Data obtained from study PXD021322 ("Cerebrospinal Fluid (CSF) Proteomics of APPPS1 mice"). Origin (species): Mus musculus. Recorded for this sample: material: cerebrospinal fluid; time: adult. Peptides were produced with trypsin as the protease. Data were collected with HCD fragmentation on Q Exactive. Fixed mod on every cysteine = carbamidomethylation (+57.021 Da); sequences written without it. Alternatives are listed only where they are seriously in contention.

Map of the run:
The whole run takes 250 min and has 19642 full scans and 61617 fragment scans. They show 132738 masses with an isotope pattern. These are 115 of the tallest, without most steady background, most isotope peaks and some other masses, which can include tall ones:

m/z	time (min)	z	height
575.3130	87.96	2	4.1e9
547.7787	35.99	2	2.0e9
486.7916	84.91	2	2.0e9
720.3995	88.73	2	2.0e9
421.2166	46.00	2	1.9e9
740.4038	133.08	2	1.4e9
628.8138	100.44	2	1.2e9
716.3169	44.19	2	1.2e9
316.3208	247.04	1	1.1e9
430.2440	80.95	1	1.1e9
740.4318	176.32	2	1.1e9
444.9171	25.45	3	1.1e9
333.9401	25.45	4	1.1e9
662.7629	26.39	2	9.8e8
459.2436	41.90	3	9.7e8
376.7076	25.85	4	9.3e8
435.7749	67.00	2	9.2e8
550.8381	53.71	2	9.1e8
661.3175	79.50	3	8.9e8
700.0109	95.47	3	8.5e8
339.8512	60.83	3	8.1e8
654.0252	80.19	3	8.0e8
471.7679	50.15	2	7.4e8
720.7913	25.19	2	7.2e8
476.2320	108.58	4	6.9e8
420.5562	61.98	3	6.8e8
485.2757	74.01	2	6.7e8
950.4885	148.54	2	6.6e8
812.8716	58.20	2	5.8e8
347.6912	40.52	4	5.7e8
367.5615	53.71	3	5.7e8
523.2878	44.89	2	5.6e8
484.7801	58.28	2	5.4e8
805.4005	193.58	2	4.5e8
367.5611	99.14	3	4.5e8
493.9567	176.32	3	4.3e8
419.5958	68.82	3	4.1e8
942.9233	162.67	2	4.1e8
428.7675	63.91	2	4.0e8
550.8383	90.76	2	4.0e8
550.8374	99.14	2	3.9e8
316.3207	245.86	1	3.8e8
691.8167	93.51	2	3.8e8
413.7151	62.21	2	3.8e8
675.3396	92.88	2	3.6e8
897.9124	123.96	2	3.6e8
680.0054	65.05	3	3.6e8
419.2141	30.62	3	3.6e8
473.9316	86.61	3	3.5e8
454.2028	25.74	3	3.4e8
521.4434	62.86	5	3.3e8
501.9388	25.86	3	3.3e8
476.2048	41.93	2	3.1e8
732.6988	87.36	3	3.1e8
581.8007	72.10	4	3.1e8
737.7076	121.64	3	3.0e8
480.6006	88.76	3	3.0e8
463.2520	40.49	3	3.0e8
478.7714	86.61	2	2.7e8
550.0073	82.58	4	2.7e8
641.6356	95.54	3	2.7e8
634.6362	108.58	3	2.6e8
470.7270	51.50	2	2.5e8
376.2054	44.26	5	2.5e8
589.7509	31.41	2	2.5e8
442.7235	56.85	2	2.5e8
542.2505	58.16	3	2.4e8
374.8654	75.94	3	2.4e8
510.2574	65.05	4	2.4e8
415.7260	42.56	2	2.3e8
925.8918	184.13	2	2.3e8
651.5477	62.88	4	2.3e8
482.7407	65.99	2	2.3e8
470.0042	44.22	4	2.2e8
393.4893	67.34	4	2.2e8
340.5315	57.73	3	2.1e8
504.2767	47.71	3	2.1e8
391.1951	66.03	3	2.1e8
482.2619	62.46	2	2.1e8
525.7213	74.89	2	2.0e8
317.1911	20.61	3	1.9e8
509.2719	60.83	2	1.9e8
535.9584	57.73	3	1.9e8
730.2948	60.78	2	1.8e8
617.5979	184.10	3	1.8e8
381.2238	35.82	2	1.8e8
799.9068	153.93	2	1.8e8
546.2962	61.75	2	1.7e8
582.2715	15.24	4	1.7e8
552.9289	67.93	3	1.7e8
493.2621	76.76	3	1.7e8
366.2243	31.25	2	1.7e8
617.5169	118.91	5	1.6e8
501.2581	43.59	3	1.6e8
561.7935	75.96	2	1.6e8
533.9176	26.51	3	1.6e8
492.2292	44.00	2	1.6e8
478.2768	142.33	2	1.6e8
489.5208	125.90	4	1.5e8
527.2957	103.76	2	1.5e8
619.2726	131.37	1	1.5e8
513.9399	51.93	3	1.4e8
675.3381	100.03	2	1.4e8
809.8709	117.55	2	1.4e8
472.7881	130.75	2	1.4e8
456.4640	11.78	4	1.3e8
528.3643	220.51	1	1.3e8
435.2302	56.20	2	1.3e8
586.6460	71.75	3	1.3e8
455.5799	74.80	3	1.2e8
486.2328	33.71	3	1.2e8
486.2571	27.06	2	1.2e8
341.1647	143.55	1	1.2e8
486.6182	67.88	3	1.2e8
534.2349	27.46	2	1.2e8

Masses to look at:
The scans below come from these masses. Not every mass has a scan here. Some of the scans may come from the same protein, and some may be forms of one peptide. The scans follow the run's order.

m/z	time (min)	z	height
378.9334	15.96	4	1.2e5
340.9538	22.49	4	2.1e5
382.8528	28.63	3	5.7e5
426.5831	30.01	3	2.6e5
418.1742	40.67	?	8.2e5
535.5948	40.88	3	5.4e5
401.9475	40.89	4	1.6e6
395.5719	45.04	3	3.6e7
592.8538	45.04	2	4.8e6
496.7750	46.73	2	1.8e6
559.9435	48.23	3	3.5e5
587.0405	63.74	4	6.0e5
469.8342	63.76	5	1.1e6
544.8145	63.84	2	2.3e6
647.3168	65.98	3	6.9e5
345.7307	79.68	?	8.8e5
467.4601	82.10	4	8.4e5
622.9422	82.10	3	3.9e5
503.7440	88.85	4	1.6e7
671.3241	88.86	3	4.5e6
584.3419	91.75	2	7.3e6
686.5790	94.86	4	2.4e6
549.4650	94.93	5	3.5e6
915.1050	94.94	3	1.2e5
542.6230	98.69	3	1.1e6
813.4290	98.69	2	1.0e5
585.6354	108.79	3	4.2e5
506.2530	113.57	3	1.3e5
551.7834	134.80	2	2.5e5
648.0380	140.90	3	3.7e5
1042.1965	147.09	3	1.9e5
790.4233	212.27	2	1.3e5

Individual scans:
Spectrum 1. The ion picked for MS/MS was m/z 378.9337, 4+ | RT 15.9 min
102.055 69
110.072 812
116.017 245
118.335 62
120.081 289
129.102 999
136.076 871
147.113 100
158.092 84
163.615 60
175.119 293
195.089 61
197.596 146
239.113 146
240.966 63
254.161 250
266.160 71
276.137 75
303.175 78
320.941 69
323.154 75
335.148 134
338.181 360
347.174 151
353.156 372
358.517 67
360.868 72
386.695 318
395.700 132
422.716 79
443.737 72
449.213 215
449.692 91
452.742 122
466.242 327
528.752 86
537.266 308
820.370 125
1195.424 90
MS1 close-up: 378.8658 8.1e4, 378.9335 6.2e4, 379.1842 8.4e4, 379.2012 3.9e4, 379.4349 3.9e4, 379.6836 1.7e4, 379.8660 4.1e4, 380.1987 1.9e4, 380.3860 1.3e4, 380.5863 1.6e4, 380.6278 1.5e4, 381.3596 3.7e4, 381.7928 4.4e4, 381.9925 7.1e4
Putative peptide: HTGGSPRPPCQYR
Confidence in the match: secure
Source protein: Angiogenin (Ang, P21570)
Interpreted peaks: {"110.072": "imm H", "136.076": "imm Y", "158.092": "y1-NH3", "175.119": "y1", "239.113": "b2", "254.161": "internal PR", "335.148": "b4-H2O", "338.181": "y2", "347.174": "b7++", "353.156": "b4", "358.517": "y8+++", "386.695": "b8-H2O++", "395.700": "b8++", "449.213": "y3-NH3", "466.242": "y3", "528.752": "y8-NH3++", "537.266": "y8++", "820.370": "y6"}

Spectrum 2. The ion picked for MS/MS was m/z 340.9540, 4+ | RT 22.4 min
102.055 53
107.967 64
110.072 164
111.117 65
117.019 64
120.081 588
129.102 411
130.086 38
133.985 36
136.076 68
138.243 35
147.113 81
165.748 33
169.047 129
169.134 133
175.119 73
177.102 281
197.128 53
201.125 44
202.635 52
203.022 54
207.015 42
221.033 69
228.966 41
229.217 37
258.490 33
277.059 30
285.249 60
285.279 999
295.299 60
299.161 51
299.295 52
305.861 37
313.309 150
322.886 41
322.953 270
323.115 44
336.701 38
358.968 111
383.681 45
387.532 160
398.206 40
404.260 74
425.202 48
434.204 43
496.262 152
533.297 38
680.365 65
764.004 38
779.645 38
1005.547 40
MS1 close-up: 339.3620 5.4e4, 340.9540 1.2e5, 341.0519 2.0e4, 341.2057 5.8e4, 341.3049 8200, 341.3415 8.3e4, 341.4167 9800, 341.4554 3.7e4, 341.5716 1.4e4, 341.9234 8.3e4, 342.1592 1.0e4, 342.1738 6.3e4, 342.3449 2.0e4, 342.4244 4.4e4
Putative peptide: LKKPVDFETKR
Confidence in the match: secure
Source protein: Cadherin-11 (Cdh11, P55288)
Interpreted peaks: {"102.055": "imm E", "120.081": "imm F", "175.119": "y1", "202.635": "y3++", "336.701": "precursor-NH3++++", "398.206": "y6++", "404.260": "y3", "496.262": "y8++", "533.297": "y4", "680.365": "y5"}

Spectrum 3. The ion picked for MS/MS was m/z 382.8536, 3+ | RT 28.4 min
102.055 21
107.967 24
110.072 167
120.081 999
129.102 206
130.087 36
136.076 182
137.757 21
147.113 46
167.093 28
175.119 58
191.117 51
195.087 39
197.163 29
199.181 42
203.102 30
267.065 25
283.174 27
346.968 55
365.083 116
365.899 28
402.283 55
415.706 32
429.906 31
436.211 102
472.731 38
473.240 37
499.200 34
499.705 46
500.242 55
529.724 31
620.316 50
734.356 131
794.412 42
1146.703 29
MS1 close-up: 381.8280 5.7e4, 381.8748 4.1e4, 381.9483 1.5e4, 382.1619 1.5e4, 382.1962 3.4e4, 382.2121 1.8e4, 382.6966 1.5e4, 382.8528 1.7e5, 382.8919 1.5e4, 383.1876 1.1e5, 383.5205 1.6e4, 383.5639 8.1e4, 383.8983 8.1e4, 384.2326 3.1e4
Putative peptide: FAGHNFRNPS
Confidence in the match: secure
Source protein: Gamma-enolase (Eno2, P17183)
Interpreted peaks: {"110.072": "imm H", "120.081": "imm F", "167.093": "internal GH-CO", "191.117": "a2", "195.087": "internal GH", "203.102": "y2", "415.706": "b7++", "436.211": "y7++", "472.731": "b8++", "473.240": "y4", "500.242": "y9++", "620.316": "y5", "734.356": "y6"}

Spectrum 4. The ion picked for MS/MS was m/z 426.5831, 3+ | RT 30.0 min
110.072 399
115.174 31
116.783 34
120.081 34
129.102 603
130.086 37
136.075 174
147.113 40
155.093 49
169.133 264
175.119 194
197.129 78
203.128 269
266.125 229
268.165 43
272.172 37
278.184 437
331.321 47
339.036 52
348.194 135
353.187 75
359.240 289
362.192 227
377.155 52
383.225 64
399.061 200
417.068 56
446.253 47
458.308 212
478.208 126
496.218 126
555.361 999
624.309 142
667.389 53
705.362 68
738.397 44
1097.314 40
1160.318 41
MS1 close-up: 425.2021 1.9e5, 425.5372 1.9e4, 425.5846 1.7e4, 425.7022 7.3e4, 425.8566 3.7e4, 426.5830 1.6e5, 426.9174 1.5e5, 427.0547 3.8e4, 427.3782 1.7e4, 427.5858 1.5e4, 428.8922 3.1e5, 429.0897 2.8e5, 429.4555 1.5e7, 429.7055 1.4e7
Putative peptide: HQETKVPVAIR
Confidence in the match: secure
Source protein: Cadherin-11 (Cdh11, P55288)
Interpreted peaks: {"110.072": "imm H", "169.133": "internal VP-CO", "175.119": "y1", "197.129": "internal VP", "266.125": "b2", "268.165": "internal PVA", "278.184": "y5++", "353.187": "b6-H2O++", "359.240": "y3", "362.192": "b6++", "377.155": "b3-H2O", "458.308": "y4", "478.208": "b4-H2O", "496.218": "b4", "555.361": "y5", "624.309": "b5", "705.362": "b6-H2O"}

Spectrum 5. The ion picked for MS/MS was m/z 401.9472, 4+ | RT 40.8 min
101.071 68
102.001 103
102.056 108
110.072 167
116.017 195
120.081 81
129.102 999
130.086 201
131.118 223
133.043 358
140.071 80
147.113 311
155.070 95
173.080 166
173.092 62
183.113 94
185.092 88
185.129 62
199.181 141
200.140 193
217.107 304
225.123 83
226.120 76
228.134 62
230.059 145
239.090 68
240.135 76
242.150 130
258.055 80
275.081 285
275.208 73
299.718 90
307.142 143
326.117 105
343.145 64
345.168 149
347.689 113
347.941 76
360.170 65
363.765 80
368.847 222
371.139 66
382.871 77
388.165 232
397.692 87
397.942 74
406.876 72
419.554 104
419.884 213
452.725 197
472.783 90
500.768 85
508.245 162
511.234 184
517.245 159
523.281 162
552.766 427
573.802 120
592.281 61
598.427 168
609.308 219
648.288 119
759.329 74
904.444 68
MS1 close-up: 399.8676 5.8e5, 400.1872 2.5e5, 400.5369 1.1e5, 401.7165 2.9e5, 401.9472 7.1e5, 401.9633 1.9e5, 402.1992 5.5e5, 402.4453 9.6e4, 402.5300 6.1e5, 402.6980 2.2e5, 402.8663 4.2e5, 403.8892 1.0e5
Putative peptide: CNLLAEKQHGFCK
Confidence in the match: secure
Source protein: Alpha-2-HS-glycoprotein (Ahsg, P29699)
Interpreted peaks: {"101.071": "imm Q", "102.056": "imm E", "110.072": "imm H", "120.081": "imm F", "129.102": "y1-H2O", "130.086": "y1-NH3", "133.043": "a1", "147.113": "y1", "185.129": "internal LA", "200.140": "internal NL-CO", "228.134": "internal NL", "258.055": "b2-NH3", "275.081": "b2", "307.142": "y2", "345.168": "y8+++", "360.170": "a3", "368.847": "y9+++", "371.139": "b3-NH3", "388.165": "b3", "397.692": "precursor-NH3++++", "397.942": "precursor-NH3++++ isotope", "452.725": "y7++", "508.245": "y8-H2O++", "511.234": "y4", "517.245": "y8++", "552.766": "y9++", "609.308": "y10++", "648.288": "y5", "759.329": "y6-NH3", "904.444": "y7"}

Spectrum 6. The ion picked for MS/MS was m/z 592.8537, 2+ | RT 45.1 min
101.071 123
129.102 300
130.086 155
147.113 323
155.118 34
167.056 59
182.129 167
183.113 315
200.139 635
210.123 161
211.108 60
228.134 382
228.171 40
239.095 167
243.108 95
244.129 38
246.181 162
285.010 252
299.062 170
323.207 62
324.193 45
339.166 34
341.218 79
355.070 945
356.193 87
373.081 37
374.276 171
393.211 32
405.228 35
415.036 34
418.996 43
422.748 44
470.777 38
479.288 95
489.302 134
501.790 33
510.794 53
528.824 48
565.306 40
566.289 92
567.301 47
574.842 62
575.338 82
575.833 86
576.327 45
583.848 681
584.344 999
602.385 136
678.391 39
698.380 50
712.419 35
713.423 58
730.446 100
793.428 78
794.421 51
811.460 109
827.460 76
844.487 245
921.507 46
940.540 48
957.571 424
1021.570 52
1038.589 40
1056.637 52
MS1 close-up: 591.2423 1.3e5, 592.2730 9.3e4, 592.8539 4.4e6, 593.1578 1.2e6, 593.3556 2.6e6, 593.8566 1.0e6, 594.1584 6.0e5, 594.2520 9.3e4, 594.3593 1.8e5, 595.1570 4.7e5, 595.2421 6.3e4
Putative peptide: QVLNQIDKVK
Confidence in the match: secure
Source protein: Alpha-2-HS-glycoprotein (Ahsg, P29699)
Interpreted peaks: {"101.071": "a1", "129.102": "y1-H2O", "130.086": "y1-NH3", "147.113": "y1", "200.139": "a2", "210.123": "b2-H2O", "211.108": "b2-NH3", "228.134": "b2", "228.171": "y2-H2O", "243.108": "internal NQ", "244.129": "internal DK", "246.181": "y2", "323.207": "b3-H2O", "324.193": "b3-NH3", "341.218": "b3", "356.193": "internal LNQ", "374.276": "y3", "422.748": "y7++", "470.777": "y8-NH3++", "479.288": "y8++", "489.302": "y4", "510.794": "b9-H2O++", "528.824": "y9++", "565.306": "b5-H2O", "566.289": "b5-NH3", "583.848": "precursor-H2O++", "584.344": "precursor-NH3++", "602.385": "y5", "678.391": "b6-H2O", "713.423": "y6-NH3", "730.446": "y6", "827.460": "y7-NH3", "844.487": "y7", "921.507": "b8-H2O", "940.540": "y8-NH3", "957.571": "y8", "1021.570": "b9-NH3", "1038.589": "b9", "1056.637": "y9"}

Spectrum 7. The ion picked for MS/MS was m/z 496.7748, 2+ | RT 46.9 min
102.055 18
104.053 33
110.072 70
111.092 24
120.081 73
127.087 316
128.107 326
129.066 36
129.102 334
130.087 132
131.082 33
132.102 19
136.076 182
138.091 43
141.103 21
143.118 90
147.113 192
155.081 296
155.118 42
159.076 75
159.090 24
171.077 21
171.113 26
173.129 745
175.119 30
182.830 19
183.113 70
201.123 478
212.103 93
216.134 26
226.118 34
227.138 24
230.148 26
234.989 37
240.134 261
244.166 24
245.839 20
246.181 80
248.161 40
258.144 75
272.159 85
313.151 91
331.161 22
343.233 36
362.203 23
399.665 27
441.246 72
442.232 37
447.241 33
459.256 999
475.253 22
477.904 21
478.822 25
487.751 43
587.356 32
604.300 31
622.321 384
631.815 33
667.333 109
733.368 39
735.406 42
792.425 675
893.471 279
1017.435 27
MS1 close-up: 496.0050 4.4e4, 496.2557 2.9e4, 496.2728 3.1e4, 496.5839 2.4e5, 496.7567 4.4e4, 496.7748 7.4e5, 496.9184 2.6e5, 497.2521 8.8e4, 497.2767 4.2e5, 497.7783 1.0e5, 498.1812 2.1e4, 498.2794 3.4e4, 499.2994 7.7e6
Putative peptide: VTGLYPNTK
Confidence in the match: secure
Source protein: Contactin-2 (Cntn2, Q61330)
Interpreted peaks: {"129.102": "y1-H2O", "130.087": "y1-NH3", "131.082": "internal TG-CO", "136.076": "imm Y", "143.118": "internal GL-CO", "147.113": "y1", "159.076": "internal TG", "171.113": "internal GL", "173.129": "a2", "183.113": "b2-H2O", "201.123": "b2", "212.103": "internal PN", "230.148": "a3", "240.134": "b3-H2O", "248.161": "y2", "258.144": "b3", "272.159": "internal TGL", "313.151": "internal PNT", "362.203": "y3", "441.246": "y4-H2O", "442.232": "y4-NH3", "447.241": "y8++", "459.256": "y4", "622.321": "y5", "735.406": "y6", "792.425": "y7", "893.471": "y8"}

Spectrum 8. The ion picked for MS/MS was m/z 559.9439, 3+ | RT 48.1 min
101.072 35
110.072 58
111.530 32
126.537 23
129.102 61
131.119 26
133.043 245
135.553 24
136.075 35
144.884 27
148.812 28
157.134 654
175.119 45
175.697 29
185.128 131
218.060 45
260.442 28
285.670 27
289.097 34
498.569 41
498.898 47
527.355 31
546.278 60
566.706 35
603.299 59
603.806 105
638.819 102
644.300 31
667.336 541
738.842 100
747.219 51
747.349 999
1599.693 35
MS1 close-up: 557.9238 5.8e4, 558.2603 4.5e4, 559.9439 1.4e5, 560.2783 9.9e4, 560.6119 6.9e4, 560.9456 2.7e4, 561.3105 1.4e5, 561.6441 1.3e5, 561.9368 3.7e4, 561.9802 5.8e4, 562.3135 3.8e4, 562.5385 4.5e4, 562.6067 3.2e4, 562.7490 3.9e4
Putative peptide: AICGANGSPYRENLR
Confidence in the match: probable
Source protein: Angiogenin (Ang, P21570)
Interpreted peaks: {"133.043": "imm C(cam)", "136.075": "imm Y", "157.134": "a2", "175.119": "y1", "185.128": "b2", "218.060": "internal CG", "289.097": "internal CGA", "498.569": "y13+++", "546.278": "y9++", "603.299": "y10++", "638.819": "y11++", "667.336": "y12++", "738.842": "y13-NH3++", "747.349": "y13++"}

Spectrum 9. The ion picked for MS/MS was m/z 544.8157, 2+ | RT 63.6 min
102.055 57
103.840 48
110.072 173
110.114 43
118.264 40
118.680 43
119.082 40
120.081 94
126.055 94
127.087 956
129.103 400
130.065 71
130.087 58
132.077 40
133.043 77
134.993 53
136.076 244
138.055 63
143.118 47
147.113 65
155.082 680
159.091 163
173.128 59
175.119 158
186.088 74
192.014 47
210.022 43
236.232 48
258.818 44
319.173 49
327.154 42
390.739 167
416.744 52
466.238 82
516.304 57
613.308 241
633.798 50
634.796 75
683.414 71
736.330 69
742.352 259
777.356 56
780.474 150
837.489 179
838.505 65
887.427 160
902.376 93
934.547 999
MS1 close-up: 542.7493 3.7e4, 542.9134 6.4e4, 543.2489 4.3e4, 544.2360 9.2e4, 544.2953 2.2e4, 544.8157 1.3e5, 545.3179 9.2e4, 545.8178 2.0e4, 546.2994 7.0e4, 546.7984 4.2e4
Putative peptide: GPPGPPGGVVVR
Confidence in the match: probable
Source protein: Contactin-2 (Cntn2, Q61330)
Interpreted peaks: {"127.087": "a2", "155.082": "b2", "175.119": "y1", "390.739": "y8++", "516.304": "y11++", "683.414": "y7", "780.474": "y8", "837.489": "y9", "934.547": "y10"}

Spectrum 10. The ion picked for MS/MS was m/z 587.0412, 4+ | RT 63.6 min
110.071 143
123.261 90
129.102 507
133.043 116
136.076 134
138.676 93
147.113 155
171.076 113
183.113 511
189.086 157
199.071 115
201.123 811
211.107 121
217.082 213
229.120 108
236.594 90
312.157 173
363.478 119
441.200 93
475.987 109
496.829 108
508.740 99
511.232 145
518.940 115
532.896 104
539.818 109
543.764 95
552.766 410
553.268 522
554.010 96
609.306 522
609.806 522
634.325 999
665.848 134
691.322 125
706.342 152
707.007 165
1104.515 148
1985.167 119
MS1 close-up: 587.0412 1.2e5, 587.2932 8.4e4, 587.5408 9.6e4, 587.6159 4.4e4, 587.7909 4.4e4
Against scan 5, the neutral mass is about 740.38 Da heavier. The peaks in common include scan 5's y1, y4, y9++ and y10++.
Putative peptide: EVTDPAKCNLLAEKQHGFCK
Confidence in the match: probable
Source protein: Alpha-2-HS-glycoprotein (Ahsg, P29699)
Interpreted peaks: {"110.071": "imm H", "129.102": "y1-H2O", "133.043": "imm C(cam)", "147.113": "y1", "189.086": "internal TD-CO", "199.071": "internal TD-H2O", "201.123": "a2", "211.107": "b2-H2O", "217.082": "internal TD", "229.120": "b2", "312.157": "b3-H2O", "508.740": "y8-NH3++", "511.232": "y4", "543.764": "y9-H2O++", "552.766": "y9++", "553.268": "y9++ isotope", "609.306": "y10++", "609.806": "y10++ isotope", "634.325": "y16+++", "665.848": "y11++", "706.342": "y18+++", "1104.515": "y9"}

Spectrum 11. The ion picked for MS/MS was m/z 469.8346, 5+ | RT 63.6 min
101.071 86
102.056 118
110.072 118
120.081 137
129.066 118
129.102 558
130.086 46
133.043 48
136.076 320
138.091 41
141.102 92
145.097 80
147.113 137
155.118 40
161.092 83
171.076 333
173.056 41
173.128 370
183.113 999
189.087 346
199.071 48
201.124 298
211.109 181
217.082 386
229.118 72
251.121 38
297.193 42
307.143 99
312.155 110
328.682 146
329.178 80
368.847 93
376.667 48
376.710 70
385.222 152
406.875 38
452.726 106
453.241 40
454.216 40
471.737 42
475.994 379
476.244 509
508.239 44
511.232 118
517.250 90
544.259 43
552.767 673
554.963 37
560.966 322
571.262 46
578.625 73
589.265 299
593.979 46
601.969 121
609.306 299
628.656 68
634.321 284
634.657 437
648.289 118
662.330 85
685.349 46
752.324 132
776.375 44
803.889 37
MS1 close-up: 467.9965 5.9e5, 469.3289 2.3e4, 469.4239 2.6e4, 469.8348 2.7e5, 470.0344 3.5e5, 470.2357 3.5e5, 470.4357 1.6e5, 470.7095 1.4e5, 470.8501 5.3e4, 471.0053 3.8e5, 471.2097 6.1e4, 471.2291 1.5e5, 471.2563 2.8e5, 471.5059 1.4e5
Same neutral mass as scan 10, at another charge and at about the same time. Shared peaks include scan 10's b2, y1, y4, y9++, y10++ and y16+++.
Putative peptide: EVTDPAKCNLLAEKQHGFCK
Confidence in the match: secure
Source protein: Alpha-2-HS-glycoprotein (Ahsg, P29699)
Interpreted peaks: {"101.071": "imm Q", "102.056": "a1", "110.072": "imm H", "120.081": "imm F", "129.102": "y1-H2O", "130.086": "y1-NH3", "133.043": "imm C(cam)", "147.113": "y1", "201.124": "a2", "211.109": "b2-H2O", "229.118": "b2", "297.193": "internal PAK", "307.143": "y2", "312.155": "b3-H2O", "368.847": "y9+++", "452.726": "y7++", "454.216": "y3", "511.232": "y4", "517.250": "y8++", "544.259": "y9-NH3++", "552.767": "y9++", "571.262": "internal PAKCN", "601.969": "y15+++", "609.306": "y10++", "634.321": "y16+++", "634.657": "y16+++ isotope", "648.289": "y5"}

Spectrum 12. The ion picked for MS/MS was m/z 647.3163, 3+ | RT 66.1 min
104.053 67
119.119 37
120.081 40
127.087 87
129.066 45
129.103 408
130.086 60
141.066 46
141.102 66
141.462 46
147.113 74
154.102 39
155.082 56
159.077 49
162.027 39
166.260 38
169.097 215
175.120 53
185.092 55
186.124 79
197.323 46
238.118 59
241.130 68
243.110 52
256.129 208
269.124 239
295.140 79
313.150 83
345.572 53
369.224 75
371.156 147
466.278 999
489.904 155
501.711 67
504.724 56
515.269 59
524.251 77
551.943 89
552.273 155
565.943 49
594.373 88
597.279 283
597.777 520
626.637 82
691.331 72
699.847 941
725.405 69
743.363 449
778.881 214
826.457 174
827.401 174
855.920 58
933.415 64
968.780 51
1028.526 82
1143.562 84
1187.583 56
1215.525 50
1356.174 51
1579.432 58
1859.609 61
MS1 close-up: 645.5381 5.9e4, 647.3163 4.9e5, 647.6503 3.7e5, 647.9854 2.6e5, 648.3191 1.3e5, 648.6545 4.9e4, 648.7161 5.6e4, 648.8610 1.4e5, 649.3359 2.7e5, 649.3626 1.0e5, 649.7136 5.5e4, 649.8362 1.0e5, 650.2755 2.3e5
Putative peptide: AGTGPASPSADAMTMKPPPR
Confidence in the match: secure
Source protein: Contactin-2 (Cntn2, Q61330)
Interpreted peaks: {"104.053": "imm M", "127.087": "internal GP-CO", "129.066": "b2", "141.066": "internal GT-H2O", "141.102": "internal PA-CO", "155.082": "internal GP", "159.077": "internal GT", "169.097": "internal PA", "175.120": "y1", "185.092": "internal SP", "238.118": "internal TGP-H2O", "256.129": "internal TGP", "269.124": "b4-H2O", "313.150": "internal GTGP", "369.224": "y3", "371.156": "internal PSAD", "466.278": "y4", "524.251": "b7-H2O", "594.373": "y5", "691.331": "y13-NH3++", "699.847": "y13++", "725.405": "y6", "743.363": "y14++", "778.881": "y15++", "826.457": "y7", "827.401": "y16++", "855.920": "y17++", "1028.526": "y9", "1143.562": "y10", "1215.525": "b14"}

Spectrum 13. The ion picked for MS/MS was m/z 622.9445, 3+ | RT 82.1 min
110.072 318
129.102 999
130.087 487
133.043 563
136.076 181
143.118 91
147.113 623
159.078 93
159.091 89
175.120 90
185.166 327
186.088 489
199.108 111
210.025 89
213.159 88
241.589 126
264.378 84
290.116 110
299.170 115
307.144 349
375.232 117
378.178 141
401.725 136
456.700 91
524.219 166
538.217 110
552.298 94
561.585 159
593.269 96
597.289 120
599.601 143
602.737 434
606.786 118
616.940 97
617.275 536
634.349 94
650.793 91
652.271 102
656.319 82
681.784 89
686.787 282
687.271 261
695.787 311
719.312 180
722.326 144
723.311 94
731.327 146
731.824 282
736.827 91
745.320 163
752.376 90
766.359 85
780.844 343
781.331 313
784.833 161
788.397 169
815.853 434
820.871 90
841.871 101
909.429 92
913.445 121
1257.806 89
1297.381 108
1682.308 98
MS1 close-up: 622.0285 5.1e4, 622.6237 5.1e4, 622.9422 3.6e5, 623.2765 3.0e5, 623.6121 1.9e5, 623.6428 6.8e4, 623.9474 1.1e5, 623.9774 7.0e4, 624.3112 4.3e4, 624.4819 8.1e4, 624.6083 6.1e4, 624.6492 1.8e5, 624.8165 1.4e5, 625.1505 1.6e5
Putative peptide: ANLMHNLGGEEVSVACK + a calcium ion in place of two protons (+37.947 Da) (site open)
Confidence in the match: probable
Source protein: Alpha-2-HS-glycoprotein (Ahsg, P29699)
Interpreted peaks: {"110.072": "imm H", "129.102": "y1-H2O", "130.087": "y1-NH3", "133.043": "imm C(cam)", "147.113": "y1", "186.088": "b2", "290.116": "y2-NH3", "299.170": "b3", "307.144": "y2", "378.178": "y3", "538.217": "b10++", "602.737": "b11++", "616.940": "precursor-H2O+++", "617.275": "precursor-NH3+++", "652.271": "b12++", "686.787": "b13-H2O++", "687.271": "b13-NH3++", "695.787": "b13++", "719.312": "y13++", "745.320": "b14++", "780.844": "b15++", "784.833": "y14++"}

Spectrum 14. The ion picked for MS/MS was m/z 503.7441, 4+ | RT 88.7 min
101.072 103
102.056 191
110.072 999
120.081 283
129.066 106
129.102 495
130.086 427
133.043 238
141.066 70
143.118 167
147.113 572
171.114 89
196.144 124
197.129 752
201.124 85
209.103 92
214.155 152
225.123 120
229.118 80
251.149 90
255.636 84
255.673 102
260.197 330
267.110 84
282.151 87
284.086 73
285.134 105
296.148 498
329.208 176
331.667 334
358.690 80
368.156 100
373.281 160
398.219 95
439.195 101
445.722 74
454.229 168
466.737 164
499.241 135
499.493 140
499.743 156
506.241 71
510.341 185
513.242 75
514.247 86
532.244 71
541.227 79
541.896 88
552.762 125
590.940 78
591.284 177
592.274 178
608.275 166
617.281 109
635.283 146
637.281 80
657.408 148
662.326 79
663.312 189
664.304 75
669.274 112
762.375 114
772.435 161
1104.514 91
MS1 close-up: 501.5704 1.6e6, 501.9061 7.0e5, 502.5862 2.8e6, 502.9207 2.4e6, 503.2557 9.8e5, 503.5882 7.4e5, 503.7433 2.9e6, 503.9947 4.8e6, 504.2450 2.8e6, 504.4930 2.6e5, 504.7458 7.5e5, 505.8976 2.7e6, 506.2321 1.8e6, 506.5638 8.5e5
Putative peptide: QLTEHAVEGDCDFHILK
Confidence in the match: secure
Source protein: Alpha-2-HS-glycoprotein (Ahsg, P29699)
Interpreted peaks: {"101.072": "a1", "102.056": "imm E", "110.072": "imm H", "120.081": "imm F", "129.102": "y1-H2O", "130.086": "y1-NH3", "133.043": "imm C(cam)", "143.118": "internal AV-CO", "147.113": "y1", "171.114": "internal AV", "201.124": "internal VE-CO", "209.103": "internal HA", "214.155": "a2", "225.123": "b2-NH3", "229.118": "internal VE", "251.149": "internal HI", "255.673": "y4++", "260.197": "y2", "267.110": "internal EH", "285.134": "internal FH", "296.148": "b5-H2O++", "329.208": "y5++", "331.667": "b6-H2O++", "368.156": "internal TEH", "373.281": "y3", "398.219": "internal FHI", "439.195": "internal TEHA", "445.722": "b8-H2O++", "454.229": "b4-H2O", "466.737": "y7++", "499.241": "precursor-H2O++++", "499.493": "precursor-NH3++++", "499.743": "precursor-NH3++++ isotope", "510.341": "y4", "513.242": "internal DFHI", "514.247": "y13+++", "532.244": "b10-NH3++", "552.762": "y9++", "590.940": "y15+++", "591.284": "b5-H2O", "592.274": "b5-NH3", "608.275": "y10-H2O++", "617.281": "y10++", "657.408": "y5", "662.326": "b6-H2O", "663.312": "b6-NH3", "669.274": "b12-H2O++", "762.375": "b7-NH3", "772.435": "y6", "1104.514": "y9"}

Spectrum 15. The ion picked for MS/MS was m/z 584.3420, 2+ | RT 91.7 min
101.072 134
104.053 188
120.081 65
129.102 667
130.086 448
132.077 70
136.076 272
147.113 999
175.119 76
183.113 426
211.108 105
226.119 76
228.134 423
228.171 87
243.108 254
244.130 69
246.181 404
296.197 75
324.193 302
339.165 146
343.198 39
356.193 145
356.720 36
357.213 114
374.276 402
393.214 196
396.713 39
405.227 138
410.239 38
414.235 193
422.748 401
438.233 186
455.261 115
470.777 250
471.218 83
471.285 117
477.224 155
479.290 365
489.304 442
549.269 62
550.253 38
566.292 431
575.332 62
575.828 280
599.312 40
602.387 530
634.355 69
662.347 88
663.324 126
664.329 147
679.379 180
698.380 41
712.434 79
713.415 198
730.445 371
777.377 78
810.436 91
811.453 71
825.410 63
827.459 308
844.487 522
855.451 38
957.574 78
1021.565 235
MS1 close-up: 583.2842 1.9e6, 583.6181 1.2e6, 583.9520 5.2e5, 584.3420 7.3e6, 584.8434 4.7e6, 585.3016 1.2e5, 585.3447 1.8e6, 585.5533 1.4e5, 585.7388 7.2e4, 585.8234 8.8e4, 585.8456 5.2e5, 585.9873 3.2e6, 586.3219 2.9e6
Against scan 6, the neutral mass is about 17.02 Da lighter. Shared peaks include scan 6's y3, y4, y5, y6, y7, y7++, y8 and y8++. Shifted by that mass: that scan's b2 to 211.108, b3 to 324.193, b9 to 1021.565.
Putative peptide: [-17.0265]-QVLNQIDKVK
Confidence in the match: secure
Source protein: Alpha-2-HS-glycoprotein (Ahsg, P29699)
Interpreted peaks: {"101.072": "imm Q", "129.102": "y1-H2O", "130.086": "y1-NH3", "147.113": "y1", "183.113": "a2", "211.108": "b2", "228.134": "internal LN", "228.171": "y2-H2O", "243.108": "internal NQ", "244.130": "internal DK", "246.181": "y2", "296.197": "a3", "324.193": "b3", "343.198": "internal DKV", "356.193": "internal LNQ", "356.720": "y6-H2O++", "357.213": "y6-NH3++", "374.276": "y3", "410.239": "a4", "414.235": "y7-NH3++", "422.748": "y7++", "438.233": "b4", "455.261": "internal VLNQ", "470.777": "y8-NH3++", "471.218": "internal NQID", "479.290": "y8++", "489.304": "y4", "549.269": "b5-NH3", "566.292": "b5", "575.332": "precursor-H2O++", "575.828": "precursor-NH3++", "602.387": "y5", "662.347": "b6-NH3", "679.379": "b6", "712.434": "y6-H2O", "713.415": "y6-NH3", "730.445": "y6", "777.377": "b7-NH3", "827.459": "y7-NH3", "844.487": "y7", "957.574": "y8", "1021.565": "b9"}

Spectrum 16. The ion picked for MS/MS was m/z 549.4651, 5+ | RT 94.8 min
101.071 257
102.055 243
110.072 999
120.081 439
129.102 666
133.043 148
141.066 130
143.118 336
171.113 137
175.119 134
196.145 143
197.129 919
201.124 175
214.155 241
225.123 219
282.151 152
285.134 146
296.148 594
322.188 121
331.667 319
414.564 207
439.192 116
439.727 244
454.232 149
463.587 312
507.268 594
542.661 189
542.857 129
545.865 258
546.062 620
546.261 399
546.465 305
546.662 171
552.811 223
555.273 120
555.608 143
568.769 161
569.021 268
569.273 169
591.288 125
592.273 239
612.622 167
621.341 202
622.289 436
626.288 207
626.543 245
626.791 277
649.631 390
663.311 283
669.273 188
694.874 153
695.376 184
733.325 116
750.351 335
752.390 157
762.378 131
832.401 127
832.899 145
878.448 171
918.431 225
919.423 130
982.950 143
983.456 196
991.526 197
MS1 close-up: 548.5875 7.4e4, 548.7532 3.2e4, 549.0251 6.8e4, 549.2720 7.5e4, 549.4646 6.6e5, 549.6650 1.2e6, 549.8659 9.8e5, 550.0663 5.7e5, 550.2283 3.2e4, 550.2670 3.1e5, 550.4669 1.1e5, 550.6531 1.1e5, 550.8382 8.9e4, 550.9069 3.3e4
Relative to scan 14, this peptide measures about 731.34 Da heavier. Moved by the same mass, divided by the ion's charge: that scan's y1 to 878.448 (y7 here), y2 to 991.526 (y8 here), y4++ to 621.341 (y10++ here), y5++ to 694.874 (y11++ here), y7++ to 832.401 (y13++ here).
Putative peptide: QLTEHAVEGDCDFHILKQDGQFR
Confidence in the match: secure
Source protein: Alpha-2-HS-glycoprotein (Ahsg, P29699)
Interpreted peaks: {"101.071": "a1", "102.055": "imm E", "110.072": "imm H", "120.081": "imm F", "133.043": "imm C(cam)", "143.118": "internal AV-CO", "171.113": "internal AV", "175.119": "y1", "214.155": "a2", "225.123": "b2-NH3", "285.134": "internal FH", "296.148": "b5-H2O++", "322.188": "y2", "331.667": "b6-H2O++", "414.564": "y10+++", "439.192": "internal TEHA", "439.727": "y7++", "454.232": "b4-H2O", "463.587": "y11+++", "507.268": "y4", "545.865": "precursor-H2O^5", "546.062": "precursor-NH3^5", "546.261": "precursor-NH3^5 isotope", "546.465": "precursor-NH3^5 2nd isotope", "546.662": "precursor-NH3^5 3rd isotope", "552.811": "y9++", "555.273": "y13+++", "555.608": "y13+++ isotope", "591.288": "b5-H2O", "592.273": "b5-NH3", "612.622": "y15+++", "621.341": "y10++", "622.289": "y5", "663.311": "b6-NH3", "669.273": "b12-H2O++", "694.874": "y11++", "695.376": "y11++ isotope", "733.325": "y6-NH3", "750.351": "y6", "752.390": "y12++", "762.378": "b7-NH3", "832.401": "y13++", "832.899": "y13++ isotope", "878.448": "y7", "918.431": "y15++", "982.950": "y16++", "983.456": "y16++ isotope", "991.526": "y8"}

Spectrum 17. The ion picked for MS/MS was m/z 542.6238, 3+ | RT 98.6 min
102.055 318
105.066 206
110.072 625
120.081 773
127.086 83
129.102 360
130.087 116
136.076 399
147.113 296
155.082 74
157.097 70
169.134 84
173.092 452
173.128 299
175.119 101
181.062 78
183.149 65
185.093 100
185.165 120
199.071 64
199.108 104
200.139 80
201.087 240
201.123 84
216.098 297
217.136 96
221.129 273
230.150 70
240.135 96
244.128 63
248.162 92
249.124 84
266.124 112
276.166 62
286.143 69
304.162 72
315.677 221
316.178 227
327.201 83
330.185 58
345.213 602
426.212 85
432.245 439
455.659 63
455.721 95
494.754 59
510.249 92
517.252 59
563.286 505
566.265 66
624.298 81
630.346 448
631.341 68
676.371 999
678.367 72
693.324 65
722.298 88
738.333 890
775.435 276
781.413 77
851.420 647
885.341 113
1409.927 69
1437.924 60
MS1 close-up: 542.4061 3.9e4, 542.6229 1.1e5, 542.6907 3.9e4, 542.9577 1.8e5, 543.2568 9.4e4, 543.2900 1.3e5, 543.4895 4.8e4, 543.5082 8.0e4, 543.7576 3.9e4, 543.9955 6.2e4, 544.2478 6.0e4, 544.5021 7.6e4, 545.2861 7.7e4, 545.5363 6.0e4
Putative peptide: HQLMGGNLVIMSPTK
Confidence in the match: secure
Source protein: Contactin-2 (Cntn2, Q61330)
Interpreted peaks: {"110.072": "imm H", "129.102": "y1-H2O", "130.087": "y1-NH3", "147.113": "y1", "157.097": "internal SP-CO", "185.093": "internal SP", "199.108": "internal PT", "230.150": "y2-H2O", "248.162": "y2", "266.124": "b2", "327.201": "y3-H2O", "345.213": "y3", "426.212": "b8++", "432.245": "y4", "510.249": "b4", "563.286": "y5", "624.298": "b6", "676.371": "y6", "738.333": "b7", "775.435": "y7", "851.420": "b8"}

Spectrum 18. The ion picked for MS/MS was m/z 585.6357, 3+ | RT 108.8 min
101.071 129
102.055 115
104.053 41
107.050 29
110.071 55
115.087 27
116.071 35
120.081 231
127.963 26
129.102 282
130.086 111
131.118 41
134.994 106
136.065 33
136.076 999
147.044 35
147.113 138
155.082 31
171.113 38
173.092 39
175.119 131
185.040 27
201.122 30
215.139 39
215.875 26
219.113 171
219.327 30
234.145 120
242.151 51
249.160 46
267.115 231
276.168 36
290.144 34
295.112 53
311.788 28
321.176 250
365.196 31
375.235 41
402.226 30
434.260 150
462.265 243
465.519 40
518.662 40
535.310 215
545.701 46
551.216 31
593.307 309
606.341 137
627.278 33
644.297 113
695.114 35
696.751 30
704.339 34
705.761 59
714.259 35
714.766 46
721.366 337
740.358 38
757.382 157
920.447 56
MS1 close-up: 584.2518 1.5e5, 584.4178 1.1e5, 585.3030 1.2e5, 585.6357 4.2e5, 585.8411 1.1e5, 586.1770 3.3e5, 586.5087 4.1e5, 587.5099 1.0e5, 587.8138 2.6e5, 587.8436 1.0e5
Putative peptide: DNAKNTLYLQMSSLR at M+1
Confidence in the match: secure
Source protein: Igh protein (Igh, Q566J7)
Interpreted peaks: {"101.071": "imm Q", "104.053": "imm M", "136.076": "imm Y", "175.119": "y1", "201.122": "internal SL", "215.139": "internal TL", "242.151": "internal LQ", "375.235": "y3", "462.265": "y4", "593.307": "y5", "627.278": "b6-NH3", "644.297": "b6", "704.339": "y6-NH3", "721.366": "y6", "740.358": "b7-NH3", "757.382": "b7", "920.447": "b8"}

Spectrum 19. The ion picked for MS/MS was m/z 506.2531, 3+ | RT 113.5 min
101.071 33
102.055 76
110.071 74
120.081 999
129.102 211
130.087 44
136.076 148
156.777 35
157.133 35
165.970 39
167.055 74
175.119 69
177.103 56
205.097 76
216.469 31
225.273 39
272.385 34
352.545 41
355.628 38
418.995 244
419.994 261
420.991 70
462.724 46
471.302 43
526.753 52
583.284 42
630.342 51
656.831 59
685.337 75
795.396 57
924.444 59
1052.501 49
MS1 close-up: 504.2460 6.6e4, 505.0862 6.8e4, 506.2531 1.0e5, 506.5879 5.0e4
Putative peptide: FGFLQEFSKEER
Confidence in the match: secure
Source protein: Contactin-2 (Cntn2, Q61330)
Interpreted peaks: {"101.071": "imm Q", "102.055": "imm E", "120.081": "imm F", "175.119": "y1", "177.103": "a2", "205.097": "b2", "462.724": "y7++", "526.753": "y8++", "656.831": "y10++", "685.337": "y11++", "795.396": "y6", "924.444": "y7", "1052.501": "y8"}

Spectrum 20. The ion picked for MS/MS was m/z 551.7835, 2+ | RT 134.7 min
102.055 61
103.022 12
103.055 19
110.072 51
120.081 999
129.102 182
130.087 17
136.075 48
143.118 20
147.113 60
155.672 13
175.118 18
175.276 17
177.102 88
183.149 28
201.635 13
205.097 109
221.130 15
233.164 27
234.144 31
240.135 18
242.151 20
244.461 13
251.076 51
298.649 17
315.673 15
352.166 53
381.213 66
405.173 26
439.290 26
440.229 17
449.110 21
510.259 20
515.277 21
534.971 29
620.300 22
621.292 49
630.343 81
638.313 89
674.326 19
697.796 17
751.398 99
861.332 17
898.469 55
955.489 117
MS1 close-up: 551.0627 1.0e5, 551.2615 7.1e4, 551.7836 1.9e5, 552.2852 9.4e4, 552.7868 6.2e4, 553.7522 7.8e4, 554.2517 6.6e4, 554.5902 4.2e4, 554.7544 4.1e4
Relative to scan 19, the neutral mass is about 414.19 Da lighter. Shared peaks include that scan's b2. Moved by the same mass: scan 19's y6 to 381.213 (y3 here), y7 to 510.259 (y4 here), y8 to 638.313 (y5 here).
Putative peptide: FGFLQEFSK
Confidence in the match: secure
Source protein: Contactin-2 (Cntn2, Q61330)
Interpreted peaks: {"102.055": "imm E", "120.081": "imm F", "129.102": "y1-H2O", "130.087": "y1-NH3", "147.113": "y1", "177.102": "a2", "205.097": "b2", "234.144": "y2", "242.151": "internal LQ", "352.166": "b3", "381.213": "y3", "510.259": "y4", "620.300": "y5-H2O", "621.292": "y5-NH3", "638.313": "y5", "751.398": "y6", "898.469": "y7", "955.489": "y8"}

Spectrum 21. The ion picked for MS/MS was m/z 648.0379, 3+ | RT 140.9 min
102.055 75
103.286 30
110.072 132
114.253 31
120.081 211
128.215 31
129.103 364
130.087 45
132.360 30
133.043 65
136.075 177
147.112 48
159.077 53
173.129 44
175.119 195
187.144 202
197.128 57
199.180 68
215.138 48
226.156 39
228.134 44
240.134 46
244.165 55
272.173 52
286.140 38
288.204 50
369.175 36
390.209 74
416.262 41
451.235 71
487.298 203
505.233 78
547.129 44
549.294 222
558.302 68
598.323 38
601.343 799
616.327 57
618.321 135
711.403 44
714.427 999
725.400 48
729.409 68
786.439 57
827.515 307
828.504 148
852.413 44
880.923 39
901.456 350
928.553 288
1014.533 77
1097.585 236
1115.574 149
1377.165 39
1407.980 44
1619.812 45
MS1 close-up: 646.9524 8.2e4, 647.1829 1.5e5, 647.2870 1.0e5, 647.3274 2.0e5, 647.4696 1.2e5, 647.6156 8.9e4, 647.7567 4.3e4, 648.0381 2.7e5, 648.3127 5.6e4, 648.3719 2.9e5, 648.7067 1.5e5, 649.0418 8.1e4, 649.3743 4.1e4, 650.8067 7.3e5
Putative peptide: ASVKETIGDLTILNAQLR
Confidence in the match: secure
Source protein: Contactin-2 (Cntn2, Q61330)
Interpreted peaks: {"102.055": "imm E", "159.077": "b2", "175.119": "y1", "187.144": "internal TI-CO", "197.128": "internal TI-H2O", "215.138": "internal TI", "228.134": "internal LN", "240.134": "b3-H2O", "286.140": "internal IGD", "288.204": "y2", "416.262": "y3", "451.235": "b9++", "487.298": "y4", "549.294": "b11-H2O++", "558.302": "b11++", "598.323": "b6-H2O", "601.343": "y5", "616.327": "b6", "711.403": "b7-H2O", "714.427": "y6", "729.409": "b7", "786.439": "b8", "827.515": "y7", "901.456": "b9", "928.553": "y8", "1014.533": "b10", "1097.585": "b11-H2O"}

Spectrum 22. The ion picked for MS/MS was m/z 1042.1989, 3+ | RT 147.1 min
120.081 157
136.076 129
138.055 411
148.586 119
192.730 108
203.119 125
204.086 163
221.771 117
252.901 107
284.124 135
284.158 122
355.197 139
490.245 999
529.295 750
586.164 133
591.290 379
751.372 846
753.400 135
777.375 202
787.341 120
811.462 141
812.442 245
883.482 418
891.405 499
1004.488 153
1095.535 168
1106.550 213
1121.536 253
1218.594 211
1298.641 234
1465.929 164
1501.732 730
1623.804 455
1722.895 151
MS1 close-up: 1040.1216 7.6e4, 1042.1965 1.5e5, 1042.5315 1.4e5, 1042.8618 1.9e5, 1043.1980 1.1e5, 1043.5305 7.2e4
Putative peptide: TKEAVPSVAPSGLSGGGGAPGELTINWTPMSR
Confidence in the match: probable
Source protein: Contactin-2 (Cntn2, Q61330)
Interpreted peaks: {"284.124": "internal PGE", "284.158": "internal VPS", "355.197": "internal AVPS", "490.245": "y4", "529.295": "b5", "591.290": "y5", "751.372": "y13++", "777.375": "y6", "812.442": "b8", "883.482": "b9", "891.405": "y7", "1004.488": "y8", "1121.536": "y23++", "1298.641": "y27++", "1501.732": "y13", "1623.804": "b19"}

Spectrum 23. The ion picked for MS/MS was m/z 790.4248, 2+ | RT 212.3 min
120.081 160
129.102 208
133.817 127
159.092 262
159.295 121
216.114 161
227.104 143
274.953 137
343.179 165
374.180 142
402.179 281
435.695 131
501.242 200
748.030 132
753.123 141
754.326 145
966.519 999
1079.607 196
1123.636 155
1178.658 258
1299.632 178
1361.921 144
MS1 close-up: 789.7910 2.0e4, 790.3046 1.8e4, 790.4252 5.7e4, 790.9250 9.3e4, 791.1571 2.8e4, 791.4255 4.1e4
Putative peptide: THYVLHAQAIDRR
Confidence in the match: probable
Source protein: Cadherin 18 (Cdh18, E9Q9Q6)
Interpreted peaks: {"374.180": "a3", "402.179": "b3", "501.242": "b4", "966.519": "y8", "1079.607": "y9", "1178.658": "y10"}

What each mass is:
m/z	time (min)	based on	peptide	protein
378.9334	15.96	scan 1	HTGGSPRPPCQYR	Ang
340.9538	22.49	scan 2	LKKPVDFETKR	Cdh11
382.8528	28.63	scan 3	FAGHNFRNPS	Eno2
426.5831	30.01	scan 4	HQETKVPVAIR	Cdh11
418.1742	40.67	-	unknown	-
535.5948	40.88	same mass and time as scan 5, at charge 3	CNLLAEKQHGFCK	Ahsg
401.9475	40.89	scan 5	CNLLAEKQHGFCK	Ahsg
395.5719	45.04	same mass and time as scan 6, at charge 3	QVLNQIDKVK	Ahsg
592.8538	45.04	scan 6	QVLNQIDKVK	Ahsg
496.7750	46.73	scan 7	VTGLYPNTK	Cntn2
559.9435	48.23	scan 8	AICGANGSPYRENLR	Ang
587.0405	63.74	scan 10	EVTDPAKCNLLAEKQHGFCK	Ahsg
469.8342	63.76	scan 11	EVTDPAKCNLLAEKQHGFCK	Ahsg
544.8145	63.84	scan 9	GPPGPPGGVVVR	Cntn2
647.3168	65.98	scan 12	AGTGPASPSADAMTMKPPPR	Cntn2
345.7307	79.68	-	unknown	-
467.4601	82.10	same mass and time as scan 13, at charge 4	ANLMHNLGGEEVSVACK + a calcium ion in place of two protons (+37.947 Da) (site open)	Ahsg
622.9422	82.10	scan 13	ANLMHNLGGEEVSVACK and a calcium ion in place of two protons (+37.947 Da), position not fixed by the fragments	Ahsg
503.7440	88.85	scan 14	QLTEHAVEGDCDFHILK	Ahsg
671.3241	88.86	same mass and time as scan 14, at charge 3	QLTEHAVEGDCDFHILK	Ahsg
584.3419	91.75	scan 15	[-17.0265]-QVLNQIDKVK	Ahsg
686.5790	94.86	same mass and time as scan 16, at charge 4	QLTEHAVEGDCDFHILKQDGQFR	Ahsg
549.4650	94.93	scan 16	QLTEHAVEGDCDFHILKQDGQFR	Ahsg
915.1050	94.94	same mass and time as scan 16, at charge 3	QLTEHAVEGDCDFHILKQDGQFR	Ahsg
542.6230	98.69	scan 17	HQLMGGNLVIMSPTK	Cntn2
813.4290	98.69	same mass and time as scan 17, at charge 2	HQLMGGNLVIMSPTK	Cntn2
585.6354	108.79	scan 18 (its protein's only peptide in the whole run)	DNAKNTLYLQMSSLR at M+1	Igh (rests on one peptide)
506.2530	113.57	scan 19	FGFLQEFSKEER	Cntn2
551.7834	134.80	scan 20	FGFLQEFSK	Cntn2
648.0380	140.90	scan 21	ASVKETIGDLTILNAQLR	Cntn2
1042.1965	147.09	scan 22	TKEAVPSVAPSGLSGGGGAPGELTINWTPMSR	Cntn2
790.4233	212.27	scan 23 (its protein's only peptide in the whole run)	THYVLHAQAIDRR	Cdh18 (rests on one peptide)

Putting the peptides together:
- Scans 1 and 8: 2 peptides of Angiogenin (Ang, P21570). These scans cover residues 79-93 and 106-118 of its 145 residues.
- Scans 2 and 4: 2 peptides of Cadherin-11 (Cdh11, P55288). These scans cover residues 331-341 and 467-477 of its 796 residues.
- Scans 5, 6, 10, 11, 13, 14, 15 and 16: 6 peptides of Alpha-2-HS-glycoprotein (Ahsg, P29699). These scans cover residues 58-67, 104-126 and 212-248 of its 345 residues.
- Scans 7, 9, 12, 17, 19, 20, 21 and 22: 8 peptides of Contactin-2 (Cntn2, Q61330). These scans cover residues 90-104, 131-142, 565-582, 608-619, 707-738, 877-885 and 896-915 of its 1040 residues.